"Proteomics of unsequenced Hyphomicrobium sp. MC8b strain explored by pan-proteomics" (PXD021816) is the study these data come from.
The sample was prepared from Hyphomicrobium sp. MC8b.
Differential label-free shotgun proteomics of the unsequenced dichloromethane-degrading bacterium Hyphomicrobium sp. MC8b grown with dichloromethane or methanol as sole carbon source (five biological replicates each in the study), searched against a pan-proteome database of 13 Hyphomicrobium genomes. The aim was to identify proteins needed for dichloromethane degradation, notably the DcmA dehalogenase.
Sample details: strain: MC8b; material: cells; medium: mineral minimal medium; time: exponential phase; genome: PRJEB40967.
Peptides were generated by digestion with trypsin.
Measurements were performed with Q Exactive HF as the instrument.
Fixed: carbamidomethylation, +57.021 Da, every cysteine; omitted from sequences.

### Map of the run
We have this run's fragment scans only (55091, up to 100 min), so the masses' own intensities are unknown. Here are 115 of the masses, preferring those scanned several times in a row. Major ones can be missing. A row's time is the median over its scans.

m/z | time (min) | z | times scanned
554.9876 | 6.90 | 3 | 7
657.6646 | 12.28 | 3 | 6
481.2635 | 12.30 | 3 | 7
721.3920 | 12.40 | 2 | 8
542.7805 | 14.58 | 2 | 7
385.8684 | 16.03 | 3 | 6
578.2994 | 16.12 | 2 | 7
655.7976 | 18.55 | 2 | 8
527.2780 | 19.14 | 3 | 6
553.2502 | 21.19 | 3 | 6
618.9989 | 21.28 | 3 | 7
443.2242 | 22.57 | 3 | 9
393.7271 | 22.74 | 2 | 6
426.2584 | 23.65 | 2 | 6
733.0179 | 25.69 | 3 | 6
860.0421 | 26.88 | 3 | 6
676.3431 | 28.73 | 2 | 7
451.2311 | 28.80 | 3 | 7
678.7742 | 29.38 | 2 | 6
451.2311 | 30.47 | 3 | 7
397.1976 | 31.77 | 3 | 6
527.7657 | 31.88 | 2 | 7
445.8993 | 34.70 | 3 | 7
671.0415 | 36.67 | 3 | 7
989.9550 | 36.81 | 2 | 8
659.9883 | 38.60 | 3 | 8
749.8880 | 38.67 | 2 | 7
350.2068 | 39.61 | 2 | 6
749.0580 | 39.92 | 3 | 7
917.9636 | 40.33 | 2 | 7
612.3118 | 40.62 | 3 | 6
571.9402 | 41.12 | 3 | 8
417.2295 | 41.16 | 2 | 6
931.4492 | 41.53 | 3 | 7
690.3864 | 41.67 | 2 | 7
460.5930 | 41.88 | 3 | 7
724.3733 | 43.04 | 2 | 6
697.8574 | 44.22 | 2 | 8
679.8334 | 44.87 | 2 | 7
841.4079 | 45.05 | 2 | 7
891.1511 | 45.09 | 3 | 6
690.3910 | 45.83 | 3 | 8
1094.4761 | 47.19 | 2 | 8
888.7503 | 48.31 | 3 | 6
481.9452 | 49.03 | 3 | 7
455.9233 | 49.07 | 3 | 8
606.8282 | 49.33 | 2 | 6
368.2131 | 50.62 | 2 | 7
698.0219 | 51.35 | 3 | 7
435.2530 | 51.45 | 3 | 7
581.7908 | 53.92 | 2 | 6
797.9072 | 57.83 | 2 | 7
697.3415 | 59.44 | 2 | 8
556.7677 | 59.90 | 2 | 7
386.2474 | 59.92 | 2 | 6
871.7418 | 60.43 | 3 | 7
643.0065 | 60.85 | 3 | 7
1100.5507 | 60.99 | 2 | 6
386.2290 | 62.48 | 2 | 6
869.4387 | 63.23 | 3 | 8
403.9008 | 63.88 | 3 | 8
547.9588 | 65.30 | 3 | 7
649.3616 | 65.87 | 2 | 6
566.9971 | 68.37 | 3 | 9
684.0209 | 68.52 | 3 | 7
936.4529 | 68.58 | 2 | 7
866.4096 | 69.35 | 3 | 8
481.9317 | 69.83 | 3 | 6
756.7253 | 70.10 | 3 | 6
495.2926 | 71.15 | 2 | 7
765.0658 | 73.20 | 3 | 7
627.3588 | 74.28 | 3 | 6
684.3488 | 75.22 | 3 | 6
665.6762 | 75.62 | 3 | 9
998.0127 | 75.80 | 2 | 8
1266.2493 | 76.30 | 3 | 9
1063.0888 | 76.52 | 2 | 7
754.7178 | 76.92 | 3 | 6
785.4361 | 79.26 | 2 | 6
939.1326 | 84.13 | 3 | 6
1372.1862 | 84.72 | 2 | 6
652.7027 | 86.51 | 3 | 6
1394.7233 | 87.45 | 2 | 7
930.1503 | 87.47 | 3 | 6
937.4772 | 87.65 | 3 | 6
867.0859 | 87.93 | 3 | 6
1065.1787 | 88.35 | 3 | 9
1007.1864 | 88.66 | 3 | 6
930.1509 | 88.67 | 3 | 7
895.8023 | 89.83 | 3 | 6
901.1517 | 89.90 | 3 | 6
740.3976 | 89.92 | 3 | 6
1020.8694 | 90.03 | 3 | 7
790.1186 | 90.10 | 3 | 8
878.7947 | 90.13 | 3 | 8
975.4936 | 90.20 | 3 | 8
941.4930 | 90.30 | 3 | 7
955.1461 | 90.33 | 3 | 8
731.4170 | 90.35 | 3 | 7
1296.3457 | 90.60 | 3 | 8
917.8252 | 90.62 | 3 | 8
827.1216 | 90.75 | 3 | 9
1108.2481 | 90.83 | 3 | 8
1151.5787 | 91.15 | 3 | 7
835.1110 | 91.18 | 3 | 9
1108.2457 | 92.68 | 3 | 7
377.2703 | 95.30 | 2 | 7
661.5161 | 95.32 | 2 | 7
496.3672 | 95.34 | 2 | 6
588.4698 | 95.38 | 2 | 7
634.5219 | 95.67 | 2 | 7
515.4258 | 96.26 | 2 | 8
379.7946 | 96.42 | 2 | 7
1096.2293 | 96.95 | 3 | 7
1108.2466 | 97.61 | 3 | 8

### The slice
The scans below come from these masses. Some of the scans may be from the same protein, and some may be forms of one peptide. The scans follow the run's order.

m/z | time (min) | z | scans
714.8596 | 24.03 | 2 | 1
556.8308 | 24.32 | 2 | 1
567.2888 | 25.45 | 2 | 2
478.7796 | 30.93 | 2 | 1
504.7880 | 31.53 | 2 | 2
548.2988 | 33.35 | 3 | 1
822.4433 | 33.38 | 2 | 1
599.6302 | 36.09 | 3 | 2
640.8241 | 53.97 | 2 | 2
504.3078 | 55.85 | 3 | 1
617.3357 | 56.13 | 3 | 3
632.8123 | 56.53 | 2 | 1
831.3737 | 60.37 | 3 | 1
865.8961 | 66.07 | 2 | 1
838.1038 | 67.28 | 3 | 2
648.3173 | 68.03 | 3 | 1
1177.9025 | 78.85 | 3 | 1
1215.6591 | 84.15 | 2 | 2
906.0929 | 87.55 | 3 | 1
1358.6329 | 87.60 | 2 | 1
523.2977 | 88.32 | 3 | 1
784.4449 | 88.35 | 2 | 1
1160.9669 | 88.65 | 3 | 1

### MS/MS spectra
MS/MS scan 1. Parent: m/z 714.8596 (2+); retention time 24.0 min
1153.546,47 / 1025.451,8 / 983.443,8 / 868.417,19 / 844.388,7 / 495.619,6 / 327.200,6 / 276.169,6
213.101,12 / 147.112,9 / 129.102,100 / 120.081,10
Assignment: FKGLDATDRDYK (confidence 0.90)
Matched peaks:
F immonium: 120.08
y1-H2O: 129.10
y1: 147.11
b2: 276.17
y7: 868.42
y8: 983.44
y10: 1153.55

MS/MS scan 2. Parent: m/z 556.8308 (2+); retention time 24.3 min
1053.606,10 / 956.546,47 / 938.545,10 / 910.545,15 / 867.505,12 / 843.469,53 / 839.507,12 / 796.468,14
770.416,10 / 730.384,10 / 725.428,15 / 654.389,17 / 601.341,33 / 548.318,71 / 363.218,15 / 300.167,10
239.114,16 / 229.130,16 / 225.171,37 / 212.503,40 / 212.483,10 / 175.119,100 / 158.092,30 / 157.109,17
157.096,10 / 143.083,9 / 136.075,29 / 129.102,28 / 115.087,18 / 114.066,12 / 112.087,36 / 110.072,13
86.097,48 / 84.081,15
Assignment: RILEAAAAAAR (confidence 0.99)
Matched peaks:
L/I immonium: 86.10
R-NH3 immonium: 112.09
internal AA-CO: 115.09
internal AA: 143.08
y1-H2O: 157.11
y1-NH3: 158.09
y1: 175.12
y2-NH3: 229.13
y3-NH3: 300.17
b7^2: 363.22
parent-NH3^2: 548.32
y7: 601.34
b6: 654.39
b7: 725.43
y8: 730.38
b8: 796.47
a9: 839.51
y9: 843.47
b9: 867.51
a10: 910.55
b10: 938.55
y10: 956.55

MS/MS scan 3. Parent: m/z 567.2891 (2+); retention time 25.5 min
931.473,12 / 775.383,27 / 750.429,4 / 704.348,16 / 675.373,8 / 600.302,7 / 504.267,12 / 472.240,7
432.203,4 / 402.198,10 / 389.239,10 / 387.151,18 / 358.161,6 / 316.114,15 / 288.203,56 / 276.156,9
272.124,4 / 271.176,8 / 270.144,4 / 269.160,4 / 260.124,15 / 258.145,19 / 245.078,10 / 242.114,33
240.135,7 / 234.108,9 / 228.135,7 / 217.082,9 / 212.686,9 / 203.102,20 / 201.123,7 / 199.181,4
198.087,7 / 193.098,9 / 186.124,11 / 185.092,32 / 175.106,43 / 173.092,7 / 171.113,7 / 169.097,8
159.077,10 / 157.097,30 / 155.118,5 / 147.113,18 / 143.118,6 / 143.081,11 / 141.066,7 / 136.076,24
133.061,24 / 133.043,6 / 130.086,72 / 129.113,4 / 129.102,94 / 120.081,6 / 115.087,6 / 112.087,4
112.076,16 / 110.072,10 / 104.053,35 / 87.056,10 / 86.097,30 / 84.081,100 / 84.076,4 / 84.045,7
Assignment: unidentified

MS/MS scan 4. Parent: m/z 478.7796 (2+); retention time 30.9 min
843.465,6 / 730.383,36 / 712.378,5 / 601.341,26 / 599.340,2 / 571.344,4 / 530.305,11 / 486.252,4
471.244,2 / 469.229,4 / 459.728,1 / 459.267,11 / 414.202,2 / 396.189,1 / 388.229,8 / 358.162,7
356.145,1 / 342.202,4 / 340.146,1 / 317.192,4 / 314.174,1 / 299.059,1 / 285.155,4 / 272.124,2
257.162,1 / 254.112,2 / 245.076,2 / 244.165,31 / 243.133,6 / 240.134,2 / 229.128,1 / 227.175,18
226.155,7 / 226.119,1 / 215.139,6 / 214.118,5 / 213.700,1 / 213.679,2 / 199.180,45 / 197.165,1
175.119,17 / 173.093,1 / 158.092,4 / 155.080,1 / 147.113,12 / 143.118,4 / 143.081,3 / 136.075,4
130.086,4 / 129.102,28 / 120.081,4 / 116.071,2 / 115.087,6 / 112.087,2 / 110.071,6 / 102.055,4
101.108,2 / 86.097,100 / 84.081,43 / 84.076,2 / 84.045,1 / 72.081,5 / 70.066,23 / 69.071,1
Compared with scan 2, the neutral mass is about 156.10 Da lighter. Recurring here: scan 2's y1, y7, y8 and y9.
Assignment: ILEAAAAAAR (confidence 0.99)
Matched peaks:
E-H2O immonium: 84.05
L/I immonium: 86.10
E immonium: 102.06
R-NH3 immonium: 112.09
internal AA-CO: 115.09
internal AA: 143.08
y1-NH3: 158.09
y1: 175.12
a2: 199.18
internal AAA: 214.12
internal LE-CO: 215.14
b2: 227.18
y2-NH3: 229.13
internal LE: 243.13
internal EAA-H2O: 254.11
internal EAA: 272.12
internal AAAA: 285.16
y3: 317.19
y4: 388.23
y5: 459.27
y6: 530.31
y7: 601.34
y8-H2O: 712.38
y8: 730.38
y9: 843.47

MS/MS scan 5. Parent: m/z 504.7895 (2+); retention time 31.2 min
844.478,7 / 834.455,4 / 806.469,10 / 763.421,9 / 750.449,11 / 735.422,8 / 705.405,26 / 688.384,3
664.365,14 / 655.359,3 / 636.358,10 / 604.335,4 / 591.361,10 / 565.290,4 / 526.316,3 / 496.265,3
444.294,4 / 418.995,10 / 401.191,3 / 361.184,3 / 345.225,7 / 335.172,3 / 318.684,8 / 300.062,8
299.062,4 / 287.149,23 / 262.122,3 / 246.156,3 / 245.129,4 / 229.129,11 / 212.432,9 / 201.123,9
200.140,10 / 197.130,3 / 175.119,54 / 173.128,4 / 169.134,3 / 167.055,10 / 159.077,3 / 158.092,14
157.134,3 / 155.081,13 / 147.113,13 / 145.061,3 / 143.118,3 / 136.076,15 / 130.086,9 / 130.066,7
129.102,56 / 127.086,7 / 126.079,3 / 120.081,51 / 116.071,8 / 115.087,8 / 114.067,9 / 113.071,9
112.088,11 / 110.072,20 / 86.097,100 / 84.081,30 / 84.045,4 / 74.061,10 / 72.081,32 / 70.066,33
Assignment: FRNFVVAR (confidence 0.99)
Matched peaks:
V immonium: 72.08
R-NH3 immonium: 112.09
F immonium: 120.08
y1-NH3: 158.09
y1: 175.12
y2-NH3: 229.13
y2: 246.16
b2-NH3: 287.15
y3: 345.23
b3-NH3: 401.19
y4: 444.29
b4: 565.29
y5: 591.36
y6-NH3: 688.38
y6: 705.41
b6: 763.42
a7: 806.47
b7: 834.46
y7-NH3: 844.48

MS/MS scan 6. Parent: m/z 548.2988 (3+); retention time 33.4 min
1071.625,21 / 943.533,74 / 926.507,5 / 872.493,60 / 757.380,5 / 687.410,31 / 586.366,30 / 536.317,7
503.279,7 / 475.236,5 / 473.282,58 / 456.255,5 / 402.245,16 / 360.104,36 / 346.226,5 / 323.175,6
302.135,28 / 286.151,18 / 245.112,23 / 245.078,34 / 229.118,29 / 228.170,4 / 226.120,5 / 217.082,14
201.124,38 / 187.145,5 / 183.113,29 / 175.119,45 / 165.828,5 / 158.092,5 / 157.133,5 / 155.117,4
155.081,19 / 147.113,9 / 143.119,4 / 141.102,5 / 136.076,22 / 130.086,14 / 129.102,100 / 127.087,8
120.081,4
Assignment: LDDEVKAGQTIAVQR (confidence 0.99)
Matched peaks:
y1-NH3: 158.09
y1: 175.12
a2: 201.12
internal DE-CO: 217.08
internal VK: 228.17
b2: 229.12
internal DE: 245.08
y2-NH3: 286.15
internal DDE: 360.10
y3: 402.25
y4-NH3: 456.26
y4: 473.28
y10^2: 536.32
y5: 586.37
y6: 687.41
y8: 872.49
y9-NH3: 926.51
y9: 943.53
y10: 1071.63

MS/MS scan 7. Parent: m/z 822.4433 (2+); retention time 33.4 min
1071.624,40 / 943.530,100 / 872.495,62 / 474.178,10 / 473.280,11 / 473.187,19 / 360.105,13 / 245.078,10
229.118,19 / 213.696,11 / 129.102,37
Assignment: LDDEVKAGQTIAVQR isolated at M+1 (confidence 0.90)
Matched peaks:
b2: 229.12
internal DE: 245.08
internal DDE: 360.11
b4: 473.19
y4: 473.28
y8: 872.50
y9: 943.53
y10: 1071.62

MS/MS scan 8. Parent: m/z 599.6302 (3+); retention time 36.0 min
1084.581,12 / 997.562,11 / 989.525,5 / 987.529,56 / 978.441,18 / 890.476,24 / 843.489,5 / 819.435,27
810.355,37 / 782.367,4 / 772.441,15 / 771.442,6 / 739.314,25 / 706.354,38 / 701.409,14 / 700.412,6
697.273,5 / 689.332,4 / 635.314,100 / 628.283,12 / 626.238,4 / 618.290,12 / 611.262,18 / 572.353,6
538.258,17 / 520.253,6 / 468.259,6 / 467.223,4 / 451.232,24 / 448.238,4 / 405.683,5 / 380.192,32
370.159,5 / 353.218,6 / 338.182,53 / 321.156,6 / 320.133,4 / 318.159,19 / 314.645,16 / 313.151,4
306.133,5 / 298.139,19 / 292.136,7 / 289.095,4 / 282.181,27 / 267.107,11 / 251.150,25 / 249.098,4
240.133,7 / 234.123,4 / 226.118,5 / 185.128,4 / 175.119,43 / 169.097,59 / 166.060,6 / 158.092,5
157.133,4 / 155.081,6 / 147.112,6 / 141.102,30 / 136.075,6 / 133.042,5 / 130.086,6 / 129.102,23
Assignment: IHEACQAPALAPAEYR (confidence 0.99)
Matched peaks:
C(cam) immonium: 133.04
Y immonium: 136.08
internal AP-CO: 141.10
internal AL-CO: 157.13
y1-NH3: 158.09
internal AP: 169.10
y1: 175.12
internal AL: 185.13
b4^2: 226.12
internal APA: 240.13
internal HE-H2O: 249.10
b2: 251.15
internal HE: 267.11
internal PAL: 282.18
internal CQ: 289.10
internal PAE: 298.14
b5^2: 306.13
y5^2: 318.16
y2-NH3: 321.16
y2: 338.18
internal APAL: 353.22
b6^2: 370.16
b3: 380.19
b7^2: 405.68
b4: 451.23
y3: 467.22
y4-H2O: 520.25
y4: 538.26
b5: 611.26
y5-NH3: 618.29
y5: 635.31
y6-NH3: 689.33
y6: 706.35
b6: 739.31
b7: 810.36
y7: 819.44
y8: 890.48
b9: 978.44
y9: 987.53

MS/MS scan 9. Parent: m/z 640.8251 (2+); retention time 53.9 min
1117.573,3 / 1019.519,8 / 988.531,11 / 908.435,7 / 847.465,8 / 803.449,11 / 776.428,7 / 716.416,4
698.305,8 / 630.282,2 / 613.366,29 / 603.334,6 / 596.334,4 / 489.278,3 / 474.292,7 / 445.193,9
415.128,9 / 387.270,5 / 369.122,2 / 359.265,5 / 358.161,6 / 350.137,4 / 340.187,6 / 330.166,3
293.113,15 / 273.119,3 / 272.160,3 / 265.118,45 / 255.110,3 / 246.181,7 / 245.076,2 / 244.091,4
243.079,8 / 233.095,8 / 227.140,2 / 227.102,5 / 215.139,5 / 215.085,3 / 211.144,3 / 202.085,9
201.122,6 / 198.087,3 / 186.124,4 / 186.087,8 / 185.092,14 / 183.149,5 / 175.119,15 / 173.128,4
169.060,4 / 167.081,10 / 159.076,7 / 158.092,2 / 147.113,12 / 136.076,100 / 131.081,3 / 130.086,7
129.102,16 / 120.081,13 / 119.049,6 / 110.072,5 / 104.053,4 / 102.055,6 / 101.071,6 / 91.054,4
Assignment: YEGQSLEDIVK (confidence 0.99)
Matched peaks:
Q immonium: 101.07
E immonium: 102.06
y1-H2O: 129.10
y1-NH3: 130.09
Y immonium: 136.08
y1: 147.11
internal GQ-CO: 158.09
internal SL-CO: 173.13
internal GQ: 186.09
internal SL: 201.12
internal ED: 245.08
y2: 246.18
internal GQS-H2O: 255.11
a2: 265.12
internal GQS: 273.12
b2: 293.11
internal SLE: 330.17
b3: 350.14
internal LED: 358.16
y3: 359.27
internal SLED: 445.19
y4: 474.29
y5: 603.33
y6: 716.42
y7: 803.45
y9: 988.53
y10: 1117.57

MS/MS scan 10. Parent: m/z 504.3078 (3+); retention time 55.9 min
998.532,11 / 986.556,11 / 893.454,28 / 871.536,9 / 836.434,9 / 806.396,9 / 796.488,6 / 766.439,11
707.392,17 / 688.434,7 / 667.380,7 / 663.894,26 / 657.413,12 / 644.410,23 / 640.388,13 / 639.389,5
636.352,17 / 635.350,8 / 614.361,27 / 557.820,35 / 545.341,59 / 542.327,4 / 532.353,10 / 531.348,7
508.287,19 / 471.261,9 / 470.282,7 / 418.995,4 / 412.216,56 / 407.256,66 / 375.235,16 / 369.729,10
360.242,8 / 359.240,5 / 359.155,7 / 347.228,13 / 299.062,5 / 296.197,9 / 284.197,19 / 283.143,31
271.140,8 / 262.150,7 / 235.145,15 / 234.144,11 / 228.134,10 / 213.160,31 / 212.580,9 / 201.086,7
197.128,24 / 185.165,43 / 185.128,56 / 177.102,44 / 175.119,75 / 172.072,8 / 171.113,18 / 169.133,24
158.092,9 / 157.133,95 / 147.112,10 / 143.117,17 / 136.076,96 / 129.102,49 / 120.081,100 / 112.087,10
Assignment: AIVLVSDGAAVIARR (confidence 0.90)
Matched peaks:
R-NH3 immonium: 112.09
a2: 157.13
y1-NH3: 158.09
y1: 175.12
b2: 185.13
b3: 284.20
internal VSDG: 359.16
y8^2: 407.26
y10^2: 508.29
y11^2: 557.82
y12^2: 614.36
y13^2: 663.89
y10-NH3: 998.53

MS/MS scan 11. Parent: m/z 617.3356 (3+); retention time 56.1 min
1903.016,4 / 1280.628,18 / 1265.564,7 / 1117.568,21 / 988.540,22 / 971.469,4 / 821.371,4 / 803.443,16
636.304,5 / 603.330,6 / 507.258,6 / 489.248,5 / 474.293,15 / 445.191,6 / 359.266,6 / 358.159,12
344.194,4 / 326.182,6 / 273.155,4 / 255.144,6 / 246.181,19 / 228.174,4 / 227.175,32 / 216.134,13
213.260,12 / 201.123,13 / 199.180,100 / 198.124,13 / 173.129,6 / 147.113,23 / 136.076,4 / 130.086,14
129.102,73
Compared with scan 9, this peptide measures about 569.35 Da heavier. Shared peaks include that scan's y1, y2, y3, y4, y5, y7, y9 and y10.
Assignment: LLAGSKYEGQSLEDIVK (confidence 0.99)
Matched peaks:
y1-H2O: 129.10
y1-NH3: 130.09
Y immonium: 136.08
y1: 147.11
internal SL-CO: 173.13
internal SK-H2O: 198.12
a2: 199.18
internal SL: 201.12
internal SK: 216.13
b2: 227.18
y2: 246.18
internal GSK-H2O: 255.14
internal GSK: 273.16
internal AGSK: 344.19
internal LED: 358.16
y3: 359.27
internal SLED: 445.19
y4: 474.29
y5: 603.33
y7: 803.44
y9: 988.54
y10: 1117.57
y11: 1280.63

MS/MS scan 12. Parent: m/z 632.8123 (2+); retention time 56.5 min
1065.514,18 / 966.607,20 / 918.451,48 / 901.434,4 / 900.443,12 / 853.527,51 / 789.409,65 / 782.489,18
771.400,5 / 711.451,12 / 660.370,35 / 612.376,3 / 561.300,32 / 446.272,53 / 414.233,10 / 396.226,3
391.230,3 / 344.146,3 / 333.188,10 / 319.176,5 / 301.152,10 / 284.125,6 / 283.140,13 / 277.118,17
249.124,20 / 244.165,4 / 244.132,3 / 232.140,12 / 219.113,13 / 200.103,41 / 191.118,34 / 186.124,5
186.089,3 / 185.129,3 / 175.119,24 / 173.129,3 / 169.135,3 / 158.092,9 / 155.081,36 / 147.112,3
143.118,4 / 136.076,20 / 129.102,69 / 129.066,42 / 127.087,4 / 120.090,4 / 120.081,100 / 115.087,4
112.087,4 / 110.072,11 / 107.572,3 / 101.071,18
Assignment: GAAFEEIDLSGR (confidence 0.99)
Matched peaks:
a2: 101.07
R-NH3 immonium: 112.09
F immonium: 120.08
b2: 129.07
y1-NH3: 158.09
y1: 175.12
internal AF-CO: 191.12
b3: 200.10
internal AF: 219.11
y2: 232.14
internal FE-CO: 249.12
internal FE: 277.12
y3: 319.18
y6: 660.37
y7-H2O: 771.40
y7: 789.41
y8-H2O: 900.44
y8-NH3: 901.43
y8: 918.45
y9: 1065.51

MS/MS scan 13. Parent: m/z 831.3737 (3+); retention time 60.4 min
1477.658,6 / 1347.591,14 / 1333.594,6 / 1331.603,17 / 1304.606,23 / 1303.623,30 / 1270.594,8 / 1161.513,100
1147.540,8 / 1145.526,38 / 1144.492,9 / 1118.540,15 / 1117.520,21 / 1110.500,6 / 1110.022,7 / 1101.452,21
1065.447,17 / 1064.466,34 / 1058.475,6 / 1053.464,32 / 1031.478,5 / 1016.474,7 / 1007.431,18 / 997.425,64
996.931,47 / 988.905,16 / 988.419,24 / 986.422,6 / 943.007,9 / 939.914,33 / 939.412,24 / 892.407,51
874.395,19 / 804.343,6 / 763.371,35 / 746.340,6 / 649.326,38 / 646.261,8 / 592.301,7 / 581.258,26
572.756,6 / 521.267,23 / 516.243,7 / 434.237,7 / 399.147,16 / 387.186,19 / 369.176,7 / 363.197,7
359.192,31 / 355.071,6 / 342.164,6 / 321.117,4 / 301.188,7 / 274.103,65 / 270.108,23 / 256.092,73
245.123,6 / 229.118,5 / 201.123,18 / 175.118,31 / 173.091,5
Assignment: unidentified

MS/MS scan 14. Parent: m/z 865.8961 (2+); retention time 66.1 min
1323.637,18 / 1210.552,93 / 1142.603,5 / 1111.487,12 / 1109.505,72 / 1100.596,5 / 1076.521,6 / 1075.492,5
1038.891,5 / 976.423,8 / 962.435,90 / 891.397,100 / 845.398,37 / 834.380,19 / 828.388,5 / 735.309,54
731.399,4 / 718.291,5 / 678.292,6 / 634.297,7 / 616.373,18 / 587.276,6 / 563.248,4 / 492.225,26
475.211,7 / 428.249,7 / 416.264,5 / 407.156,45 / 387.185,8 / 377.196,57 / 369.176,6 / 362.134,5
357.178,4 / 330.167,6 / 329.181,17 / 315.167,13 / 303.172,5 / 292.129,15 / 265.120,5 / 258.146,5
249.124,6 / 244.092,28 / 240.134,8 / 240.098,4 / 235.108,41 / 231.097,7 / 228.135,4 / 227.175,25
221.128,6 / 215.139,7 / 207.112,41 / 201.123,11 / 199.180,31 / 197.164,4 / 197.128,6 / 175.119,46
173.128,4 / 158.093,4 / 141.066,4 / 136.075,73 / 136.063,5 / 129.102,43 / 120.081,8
Assignment: no reliable match

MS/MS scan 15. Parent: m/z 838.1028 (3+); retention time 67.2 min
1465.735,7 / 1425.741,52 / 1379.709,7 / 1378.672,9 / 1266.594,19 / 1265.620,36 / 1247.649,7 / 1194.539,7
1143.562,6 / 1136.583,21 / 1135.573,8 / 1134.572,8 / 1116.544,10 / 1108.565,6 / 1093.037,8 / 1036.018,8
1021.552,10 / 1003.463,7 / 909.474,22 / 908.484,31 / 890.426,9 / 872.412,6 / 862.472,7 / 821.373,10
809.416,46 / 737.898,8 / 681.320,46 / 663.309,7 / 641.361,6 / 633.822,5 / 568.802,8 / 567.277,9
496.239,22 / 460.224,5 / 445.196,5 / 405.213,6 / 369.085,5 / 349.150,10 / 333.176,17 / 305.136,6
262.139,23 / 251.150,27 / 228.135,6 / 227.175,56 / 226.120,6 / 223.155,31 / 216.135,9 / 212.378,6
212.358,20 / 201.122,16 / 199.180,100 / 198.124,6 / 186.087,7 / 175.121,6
Compared with scan 11, this peptide measures about 662.30 Da heavier. Recurring here: scan 11's b2. Shifted by that mass: scan 11's y1 to 809.42 (y7 here), y2 to 908.48 (y8 here), y3 to 1021.55 (y9 here), y4 to 1136.58 (y10 here), y5 to 1265.62 (y11 here).
Assignment: LLAGSKYEGQSLEDIVKNAYADK (confidence 0.99)
Matched peaks:
internal GQ: 186.09
internal SK-H2O: 198.12
a2: 199.18
internal SL: 201.12
internal SK: 216.14
b2: 227.18
y2: 262.14
y3: 333.18
internal NAY: 349.15
y7^2: 405.21
y4: 496.24
y5: 567.28
y10^2: 568.80
y6-H2O: 663.31
y6: 681.32
y7: 809.42
b8: 862.47
y16^2: 890.43
y8: 908.48
y9: 1021.55
y18^2: 1036.02
b11: 1134.57
b11 13C: 1135.57
y10: 1136.58
y21^2: 1143.56
b12: 1247.65
y11: 1265.62
y13: 1465.74

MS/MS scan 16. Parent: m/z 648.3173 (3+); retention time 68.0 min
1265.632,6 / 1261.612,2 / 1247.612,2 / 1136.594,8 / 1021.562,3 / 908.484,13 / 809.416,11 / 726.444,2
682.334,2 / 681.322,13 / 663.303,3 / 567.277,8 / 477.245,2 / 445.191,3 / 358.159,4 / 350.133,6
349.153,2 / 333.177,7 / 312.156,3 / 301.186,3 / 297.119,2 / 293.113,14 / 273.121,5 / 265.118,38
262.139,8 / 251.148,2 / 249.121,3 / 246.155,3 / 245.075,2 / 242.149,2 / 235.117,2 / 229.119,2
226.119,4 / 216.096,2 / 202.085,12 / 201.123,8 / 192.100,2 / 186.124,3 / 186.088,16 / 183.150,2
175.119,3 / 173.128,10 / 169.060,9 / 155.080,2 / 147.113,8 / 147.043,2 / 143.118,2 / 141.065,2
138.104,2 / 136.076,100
Against scan 15, the neutral mass is about 569.36 Da lighter. Recurring here: scan 15's y3, y5, y6, y7, y8, y9, y10 and y11. Shifted by that mass: scan 15's b8 to 293.11 (b2 here).
Assignment: YEGQSLEDIVKNAYADK (confidence 0.99)
Matched peaks:
Y immonium: 136.08
y1: 147.11
internal SL-CO: 173.13
internal GQ: 186.09
internal SL: 201.12
internal QS: 216.10
internal DI: 229.12
internal ED: 245.08
y2: 262.14
a2: 265.12
internal GQS: 273.12
b2: 293.11
y3: 333.18
internal NAY: 349.15
b3: 350.13
internal LED: 358.16
internal SLED: 445.19
internal KNAY: 477.25
y5: 567.28
y6-H2O: 663.30
y6: 681.32
y7: 809.42
y8: 908.48
y9: 1021.56
y10: 1136.59
y11-H2O: 1247.61
y11: 1265.63

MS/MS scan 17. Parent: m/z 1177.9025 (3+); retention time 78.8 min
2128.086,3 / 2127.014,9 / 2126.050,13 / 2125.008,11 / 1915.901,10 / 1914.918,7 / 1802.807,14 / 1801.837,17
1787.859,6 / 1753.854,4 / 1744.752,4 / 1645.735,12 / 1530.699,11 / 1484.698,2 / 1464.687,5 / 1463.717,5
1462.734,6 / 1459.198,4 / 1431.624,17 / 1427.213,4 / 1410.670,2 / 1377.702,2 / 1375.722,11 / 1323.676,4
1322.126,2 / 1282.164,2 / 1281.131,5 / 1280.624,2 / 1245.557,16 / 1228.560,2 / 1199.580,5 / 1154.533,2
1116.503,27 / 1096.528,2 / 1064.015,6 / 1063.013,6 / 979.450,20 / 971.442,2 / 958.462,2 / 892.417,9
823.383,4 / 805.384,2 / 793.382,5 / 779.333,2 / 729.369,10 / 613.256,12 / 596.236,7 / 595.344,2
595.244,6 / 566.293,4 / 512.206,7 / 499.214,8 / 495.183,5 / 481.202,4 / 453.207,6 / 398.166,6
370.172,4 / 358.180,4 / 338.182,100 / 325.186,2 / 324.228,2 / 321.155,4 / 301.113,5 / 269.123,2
Assignment: TPNGENPLM(+15.99)YGSKPILGVDVWEHSYYIDYR isolated at M+2 (confidence 0.99)
Matched peaks:
internal PNG: 269.12
internal NGE: 301.11
y2-NH3: 321.16
internal PIL: 324.23
internal NPL: 325.19
y2: 338.18
internal PLM(+15.99): 358.18
b4: 370.17
internal PNGE: 398.17
y3: 453.21
b5-H2O: 481.20
b5: 499.21
internal PNGEN: 512.21
y4: 566.29
b6-H2O: 595.24
internal PILGVD: 595.34
b6-NH3: 596.24
b6: 613.26
y5: 729.37
b8-H2O: 805.38
b8: 823.38
y6: 892.42
y7: 979.45
y17^2: 1063.01
y8: 1116.50
y9: 1245.56
y21^2: 1280.62
y21^2 13C: 1281.13
y23^2: 1410.67
y24-CH4SO^2: 1427.21
y10: 1431.62
y24^2: 1459.20
b14-H2O: 1484.70
y11: 1530.70
y12: 1645.74
y14: 1801.84
y15: 1914.92
y17: 2125.01

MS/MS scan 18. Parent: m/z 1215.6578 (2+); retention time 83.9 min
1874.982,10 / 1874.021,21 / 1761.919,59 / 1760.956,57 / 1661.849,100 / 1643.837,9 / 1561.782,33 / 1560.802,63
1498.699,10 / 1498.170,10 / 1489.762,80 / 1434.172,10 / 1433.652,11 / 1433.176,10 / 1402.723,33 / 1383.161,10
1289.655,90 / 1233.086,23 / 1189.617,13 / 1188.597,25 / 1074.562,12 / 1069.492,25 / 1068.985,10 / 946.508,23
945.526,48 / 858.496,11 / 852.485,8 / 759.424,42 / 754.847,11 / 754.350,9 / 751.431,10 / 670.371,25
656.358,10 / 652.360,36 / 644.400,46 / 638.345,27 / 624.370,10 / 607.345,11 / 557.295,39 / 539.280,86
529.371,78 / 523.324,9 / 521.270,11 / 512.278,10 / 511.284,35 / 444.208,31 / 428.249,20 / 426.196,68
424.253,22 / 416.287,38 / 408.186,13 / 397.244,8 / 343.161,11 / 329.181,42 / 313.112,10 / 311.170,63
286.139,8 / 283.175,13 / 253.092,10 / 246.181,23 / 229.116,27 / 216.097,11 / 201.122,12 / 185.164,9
Assignment: no reliable match

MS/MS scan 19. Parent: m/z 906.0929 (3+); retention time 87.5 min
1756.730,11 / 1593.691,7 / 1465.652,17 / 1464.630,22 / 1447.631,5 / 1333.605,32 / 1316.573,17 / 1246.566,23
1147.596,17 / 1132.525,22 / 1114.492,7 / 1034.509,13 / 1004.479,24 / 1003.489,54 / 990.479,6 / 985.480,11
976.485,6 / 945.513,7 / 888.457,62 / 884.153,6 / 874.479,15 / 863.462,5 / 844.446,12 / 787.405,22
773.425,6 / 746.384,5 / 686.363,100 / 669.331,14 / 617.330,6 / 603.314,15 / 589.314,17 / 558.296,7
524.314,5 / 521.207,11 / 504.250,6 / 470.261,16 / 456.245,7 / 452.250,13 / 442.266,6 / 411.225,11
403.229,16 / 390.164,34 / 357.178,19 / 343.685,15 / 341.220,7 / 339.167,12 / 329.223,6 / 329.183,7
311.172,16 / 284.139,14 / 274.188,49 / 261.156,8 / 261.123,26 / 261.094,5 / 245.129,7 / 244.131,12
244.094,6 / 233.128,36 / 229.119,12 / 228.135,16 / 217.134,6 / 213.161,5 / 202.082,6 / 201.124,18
Assignment: VEGGLLFFPFDM(+15.99)TNEDTTPWEVR (confidence 0.98)
Matched peaks:
a2: 201.12
internal FP-CO: 217.13
internal GGL: 228.14
b2: 229.12
internal NE: 244.09
internal FP: 245.13
y2: 274.19
internal PW: 284.14
internal GGLL: 341.22
y5^2: 343.69
internal EGGL: 357.18
y3: 403.23
b5: 456.25
y4: 589.31
y5-NH3: 669.33
y5: 686.36
y6: 787.41
b8: 863.46
y7: 888.46
y8-H2O: 985.48
y8: 1003.49
y9: 1132.53
y10: 1246.57
y14: 1756.73

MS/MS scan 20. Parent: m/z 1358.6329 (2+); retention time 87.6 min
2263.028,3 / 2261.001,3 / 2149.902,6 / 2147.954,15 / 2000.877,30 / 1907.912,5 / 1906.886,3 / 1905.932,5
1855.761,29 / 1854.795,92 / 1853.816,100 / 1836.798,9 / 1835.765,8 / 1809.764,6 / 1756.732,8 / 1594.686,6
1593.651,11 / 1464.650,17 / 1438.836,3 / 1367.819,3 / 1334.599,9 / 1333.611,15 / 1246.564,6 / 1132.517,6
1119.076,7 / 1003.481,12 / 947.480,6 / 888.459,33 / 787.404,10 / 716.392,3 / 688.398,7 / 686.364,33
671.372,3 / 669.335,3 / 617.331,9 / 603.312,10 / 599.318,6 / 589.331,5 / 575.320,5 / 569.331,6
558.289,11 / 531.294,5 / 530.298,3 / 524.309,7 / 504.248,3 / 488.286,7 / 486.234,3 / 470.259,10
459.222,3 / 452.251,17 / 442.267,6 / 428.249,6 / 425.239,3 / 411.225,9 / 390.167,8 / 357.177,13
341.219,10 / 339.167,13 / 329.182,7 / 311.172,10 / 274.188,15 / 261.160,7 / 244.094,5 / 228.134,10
The same neutral mass as scan 19, at another charge and at about the same time. The peaks in common include scan 19's y2, y5, y6, y7, y8, y9, y10 and y14.
Assignment: VEGGLLFFPFDM(+15.99)TNEDTTPWEVR (confidence 0.99)
Matched peaks:
internal GGL: 228.13
internal NE: 244.09
internal LF: 261.16
y2: 274.19
internal GGLL: 341.22
internal EGGL: 357.18
internal TTPW: 486.23
b6: 569.33
y5-NH3: 669.34
y5: 686.36
a7: 688.40
b7: 716.39
y6: 787.40
y7: 888.46
y8: 1003.48
y9: 1132.52
y10: 1246.56
y14: 1756.73
y15-H2O: 1835.77
y15-NH3: 1836.80
y15: 1853.82
y16: 2000.88
y17: 2147.95
y18: 2261.00

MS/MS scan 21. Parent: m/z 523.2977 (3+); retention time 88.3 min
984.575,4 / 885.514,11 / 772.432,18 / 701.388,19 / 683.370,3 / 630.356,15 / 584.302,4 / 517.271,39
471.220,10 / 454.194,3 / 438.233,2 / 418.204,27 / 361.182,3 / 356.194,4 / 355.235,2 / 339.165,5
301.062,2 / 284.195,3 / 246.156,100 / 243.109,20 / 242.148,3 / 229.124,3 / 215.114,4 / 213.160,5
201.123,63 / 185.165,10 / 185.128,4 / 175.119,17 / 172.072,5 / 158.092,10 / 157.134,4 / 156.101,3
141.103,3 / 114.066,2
Assignment: DINGAIVLAAIVGDAR (confidence 0.99)
Matched peaks:
internal AI-CO: 157.13
y1-NH3: 158.09
internal NG: 172.07
y1: 175.12
internal AI: 185.13
internal IV-CO: 185.17
a2: 201.12
internal IV: 213.16
internal GAI: 242.15
internal NGA: 243.11
y2: 246.16
internal AIV: 284.20
internal VLAA: 355.24
internal INGA: 356.19
y3: 361.18
y4: 418.20
b5-NH3: 454.19
b5: 471.22
y5: 517.27
b6: 584.30
y6: 630.36
b7: 683.37
y7: 701.39
y8: 772.43
y9: 885.51
y10: 984.58

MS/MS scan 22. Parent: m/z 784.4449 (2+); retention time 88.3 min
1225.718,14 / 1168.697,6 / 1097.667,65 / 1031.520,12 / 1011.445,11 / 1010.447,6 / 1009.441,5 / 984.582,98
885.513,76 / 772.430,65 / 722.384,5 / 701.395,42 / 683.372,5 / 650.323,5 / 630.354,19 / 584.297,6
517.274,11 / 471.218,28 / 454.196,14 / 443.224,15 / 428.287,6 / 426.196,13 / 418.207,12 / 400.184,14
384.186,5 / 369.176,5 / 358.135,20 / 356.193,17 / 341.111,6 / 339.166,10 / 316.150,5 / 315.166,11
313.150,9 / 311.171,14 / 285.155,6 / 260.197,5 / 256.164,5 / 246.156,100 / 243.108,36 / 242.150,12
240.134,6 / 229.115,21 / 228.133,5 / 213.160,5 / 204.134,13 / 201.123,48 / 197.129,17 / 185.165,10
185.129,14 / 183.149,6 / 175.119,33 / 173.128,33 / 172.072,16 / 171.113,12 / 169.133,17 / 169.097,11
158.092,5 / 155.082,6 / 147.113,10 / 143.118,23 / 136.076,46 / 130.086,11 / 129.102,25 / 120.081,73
The same neutral mass as scan 21, in a different charge state and at about the same time. Shared peaks include that scan's y2, y4, y5, y6, y7, y8, y9 and y10.
Assignment: DINGAIVLAAIVGDAR (confidence 0.99)
Matched peaks:
y1-NH3: 158.09
internal NG: 172.07
y1: 175.12
internal AI: 185.13
internal IV-CO: 185.17
a2: 201.12
internal IV: 213.16
internal IN: 228.13
b2: 229.12
internal GAI: 242.15
internal NGA: 243.11
y2: 246.16
internal LAA: 256.16
internal ING: 285.16
a3: 315.17
internal INGA: 356.19
b4: 400.18
y4: 418.21
a5: 443.22
b5-NH3: 454.20
b5: 471.22
y5: 517.27
b6: 584.30
y6: 630.35
b7: 683.37
y7: 701.40
y8: 772.43
y9: 885.51
y10: 984.58
y11: 1097.67
y12: 1168.70
y13: 1225.72

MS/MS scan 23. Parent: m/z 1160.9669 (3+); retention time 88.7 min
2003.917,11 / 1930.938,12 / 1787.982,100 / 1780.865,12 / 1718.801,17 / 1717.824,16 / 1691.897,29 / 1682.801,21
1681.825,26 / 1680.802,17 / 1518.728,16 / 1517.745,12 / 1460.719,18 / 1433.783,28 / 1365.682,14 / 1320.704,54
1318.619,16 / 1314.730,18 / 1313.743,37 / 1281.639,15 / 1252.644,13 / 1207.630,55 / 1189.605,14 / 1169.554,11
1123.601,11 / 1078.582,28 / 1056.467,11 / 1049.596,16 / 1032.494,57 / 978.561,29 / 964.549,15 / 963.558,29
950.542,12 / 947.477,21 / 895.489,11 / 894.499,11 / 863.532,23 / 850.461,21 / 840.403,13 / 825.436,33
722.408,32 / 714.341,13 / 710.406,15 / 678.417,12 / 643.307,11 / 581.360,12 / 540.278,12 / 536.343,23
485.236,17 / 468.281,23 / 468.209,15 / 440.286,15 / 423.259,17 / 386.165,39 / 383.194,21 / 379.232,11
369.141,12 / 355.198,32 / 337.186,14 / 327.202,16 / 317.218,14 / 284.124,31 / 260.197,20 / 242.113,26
Assignment: NAGDVSATNGKPAPISLVPGSLLLEDIQGELYLK isolated at M+1 (confidence 0.80) or NAGDVSATN(+0.98)GKPAPISLVPGSLLLEDIQGELYLK (confidence 0.10)
Deamidation and a 13C precursor both add about 1 Da.
Matched peaks (top candidate):
internal PGS: 242.11
y2: 260.20
internal PGSL: 355.20
internal PAPI: 379.23
y3: 423.26
internal PGSLL: 468.28
y4: 536.34
y6: 722.41
y7: 850.46
y16^2: 894.50
b19^2: 895.49
y8: 963.56
y9: 1078.58
y10-H2O: 1189.61
y10: 1207.63
y11: 1320.70
y12: 1433.78
y16: 1787.98

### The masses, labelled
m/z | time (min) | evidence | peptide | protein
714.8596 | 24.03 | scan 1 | FKGLDATDRDYK | -
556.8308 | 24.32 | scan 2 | RILEAAAAAAR | Clp amino terminal domain-containing protein, pathogenicity island component (A0A1I7NU56)
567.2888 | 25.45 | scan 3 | unassigned | -
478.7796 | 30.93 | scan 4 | ILEAAAAAAR | Clp amino terminal domain-containing protein, pathogenicity island component (A0A1I7NU56)
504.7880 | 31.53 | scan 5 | FRNFVVAR | NYN domain-containing protein (A0A1I7NQB1)
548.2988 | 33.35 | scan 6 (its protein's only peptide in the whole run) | LDDEVKAGQTIAVQR | Succinylglutamate desuccinylase/Aspartoacylase catalytic domain-containing protein (A0A1I7NC67) (rests on one peptide)
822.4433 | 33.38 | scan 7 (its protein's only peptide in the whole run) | LDDEVKAGQTIAVQR isolated at M+1 | Succinylglutamate desuccinylase/Aspartoacylase catalytic domain-containing protein (A0A1I7NC67) (rests on one peptide)
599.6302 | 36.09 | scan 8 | IHEACQAPALAPAEYR | a variant or close relative of NYN domain-containing protein (A0A1I7NQB1)
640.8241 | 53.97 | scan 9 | YEGQSLEDIVK | Superoxide dismutase (A0A1I7MY84)
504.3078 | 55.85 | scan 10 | AIVLVSDGAAVIARR | -
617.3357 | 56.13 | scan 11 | LLAGSKYEGQSLEDIVK | Superoxide dismutase (A0A1I7MY84)
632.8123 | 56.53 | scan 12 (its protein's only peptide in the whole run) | GAAFEEIDLSGR | Glutaredoxin (A0A1I7NS22) (rests on one peptide)
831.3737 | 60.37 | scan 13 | unassigned | -
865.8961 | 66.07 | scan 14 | unassigned | -
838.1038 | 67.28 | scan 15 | LLAGSKYEGQSLEDIVKNAYADK | Superoxide dismutase (A0A1I7MY84)
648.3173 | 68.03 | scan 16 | YEGQSLEDIVKNAYADK | Superoxide dismutase (A0A1I7MY84)
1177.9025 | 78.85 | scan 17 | TPNGENPLM(+15.99)YGSKPILGVDVWEHSYYIDYR isolated at M+2 | Superoxide dismutase (A0A1I7MY84)
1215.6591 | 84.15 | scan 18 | unassigned | -
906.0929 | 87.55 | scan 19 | VEGGLLFFPFDM(+15.99)TNEDTTPWEVR | -
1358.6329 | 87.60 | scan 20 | VEGGLLFFPFDM(+15.99)TNEDTTPWEVR | -
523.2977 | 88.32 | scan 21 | DINGAIVLAAIVGDAR | Clp amino terminal domain-containing protein, pathogenicity island component (A0A1I7NU56)
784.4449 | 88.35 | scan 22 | DINGAIVLAAIVGDAR | Clp amino terminal domain-containing protein, pathogenicity island component (A0A1I7NU56)
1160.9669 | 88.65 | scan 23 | NAGDVSATNGKPAPISLVPGSLLLEDIQGELYLK isolated at M+1 (uncertain) | -

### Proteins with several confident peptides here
- Scans 2, 4, 21 and 22: 3 peptides of Clp amino terminal domain-containing protein, pathogenicity island component (SAMN04488557_3613, A0A1I7NU56, Hyphomicrobium facile). These scans cover residues 95-105 and 111-126 of its 664 residues.
- Scans 5 and 8: 2 peptides of NYN domain-containing protein (SAMN04488557_2760, A0A1I7NQB1, Hyphomicrobium facile) or of its close relatives.
- Scans 9, 11, 15, 16 and 17: 5 peptides of Superoxide dismutase (SAMN04488557_0734, A0A1I7MY84, Hyphomicrobium facile). These scans cover residues 42-64 and 142-171 of its 196 residues.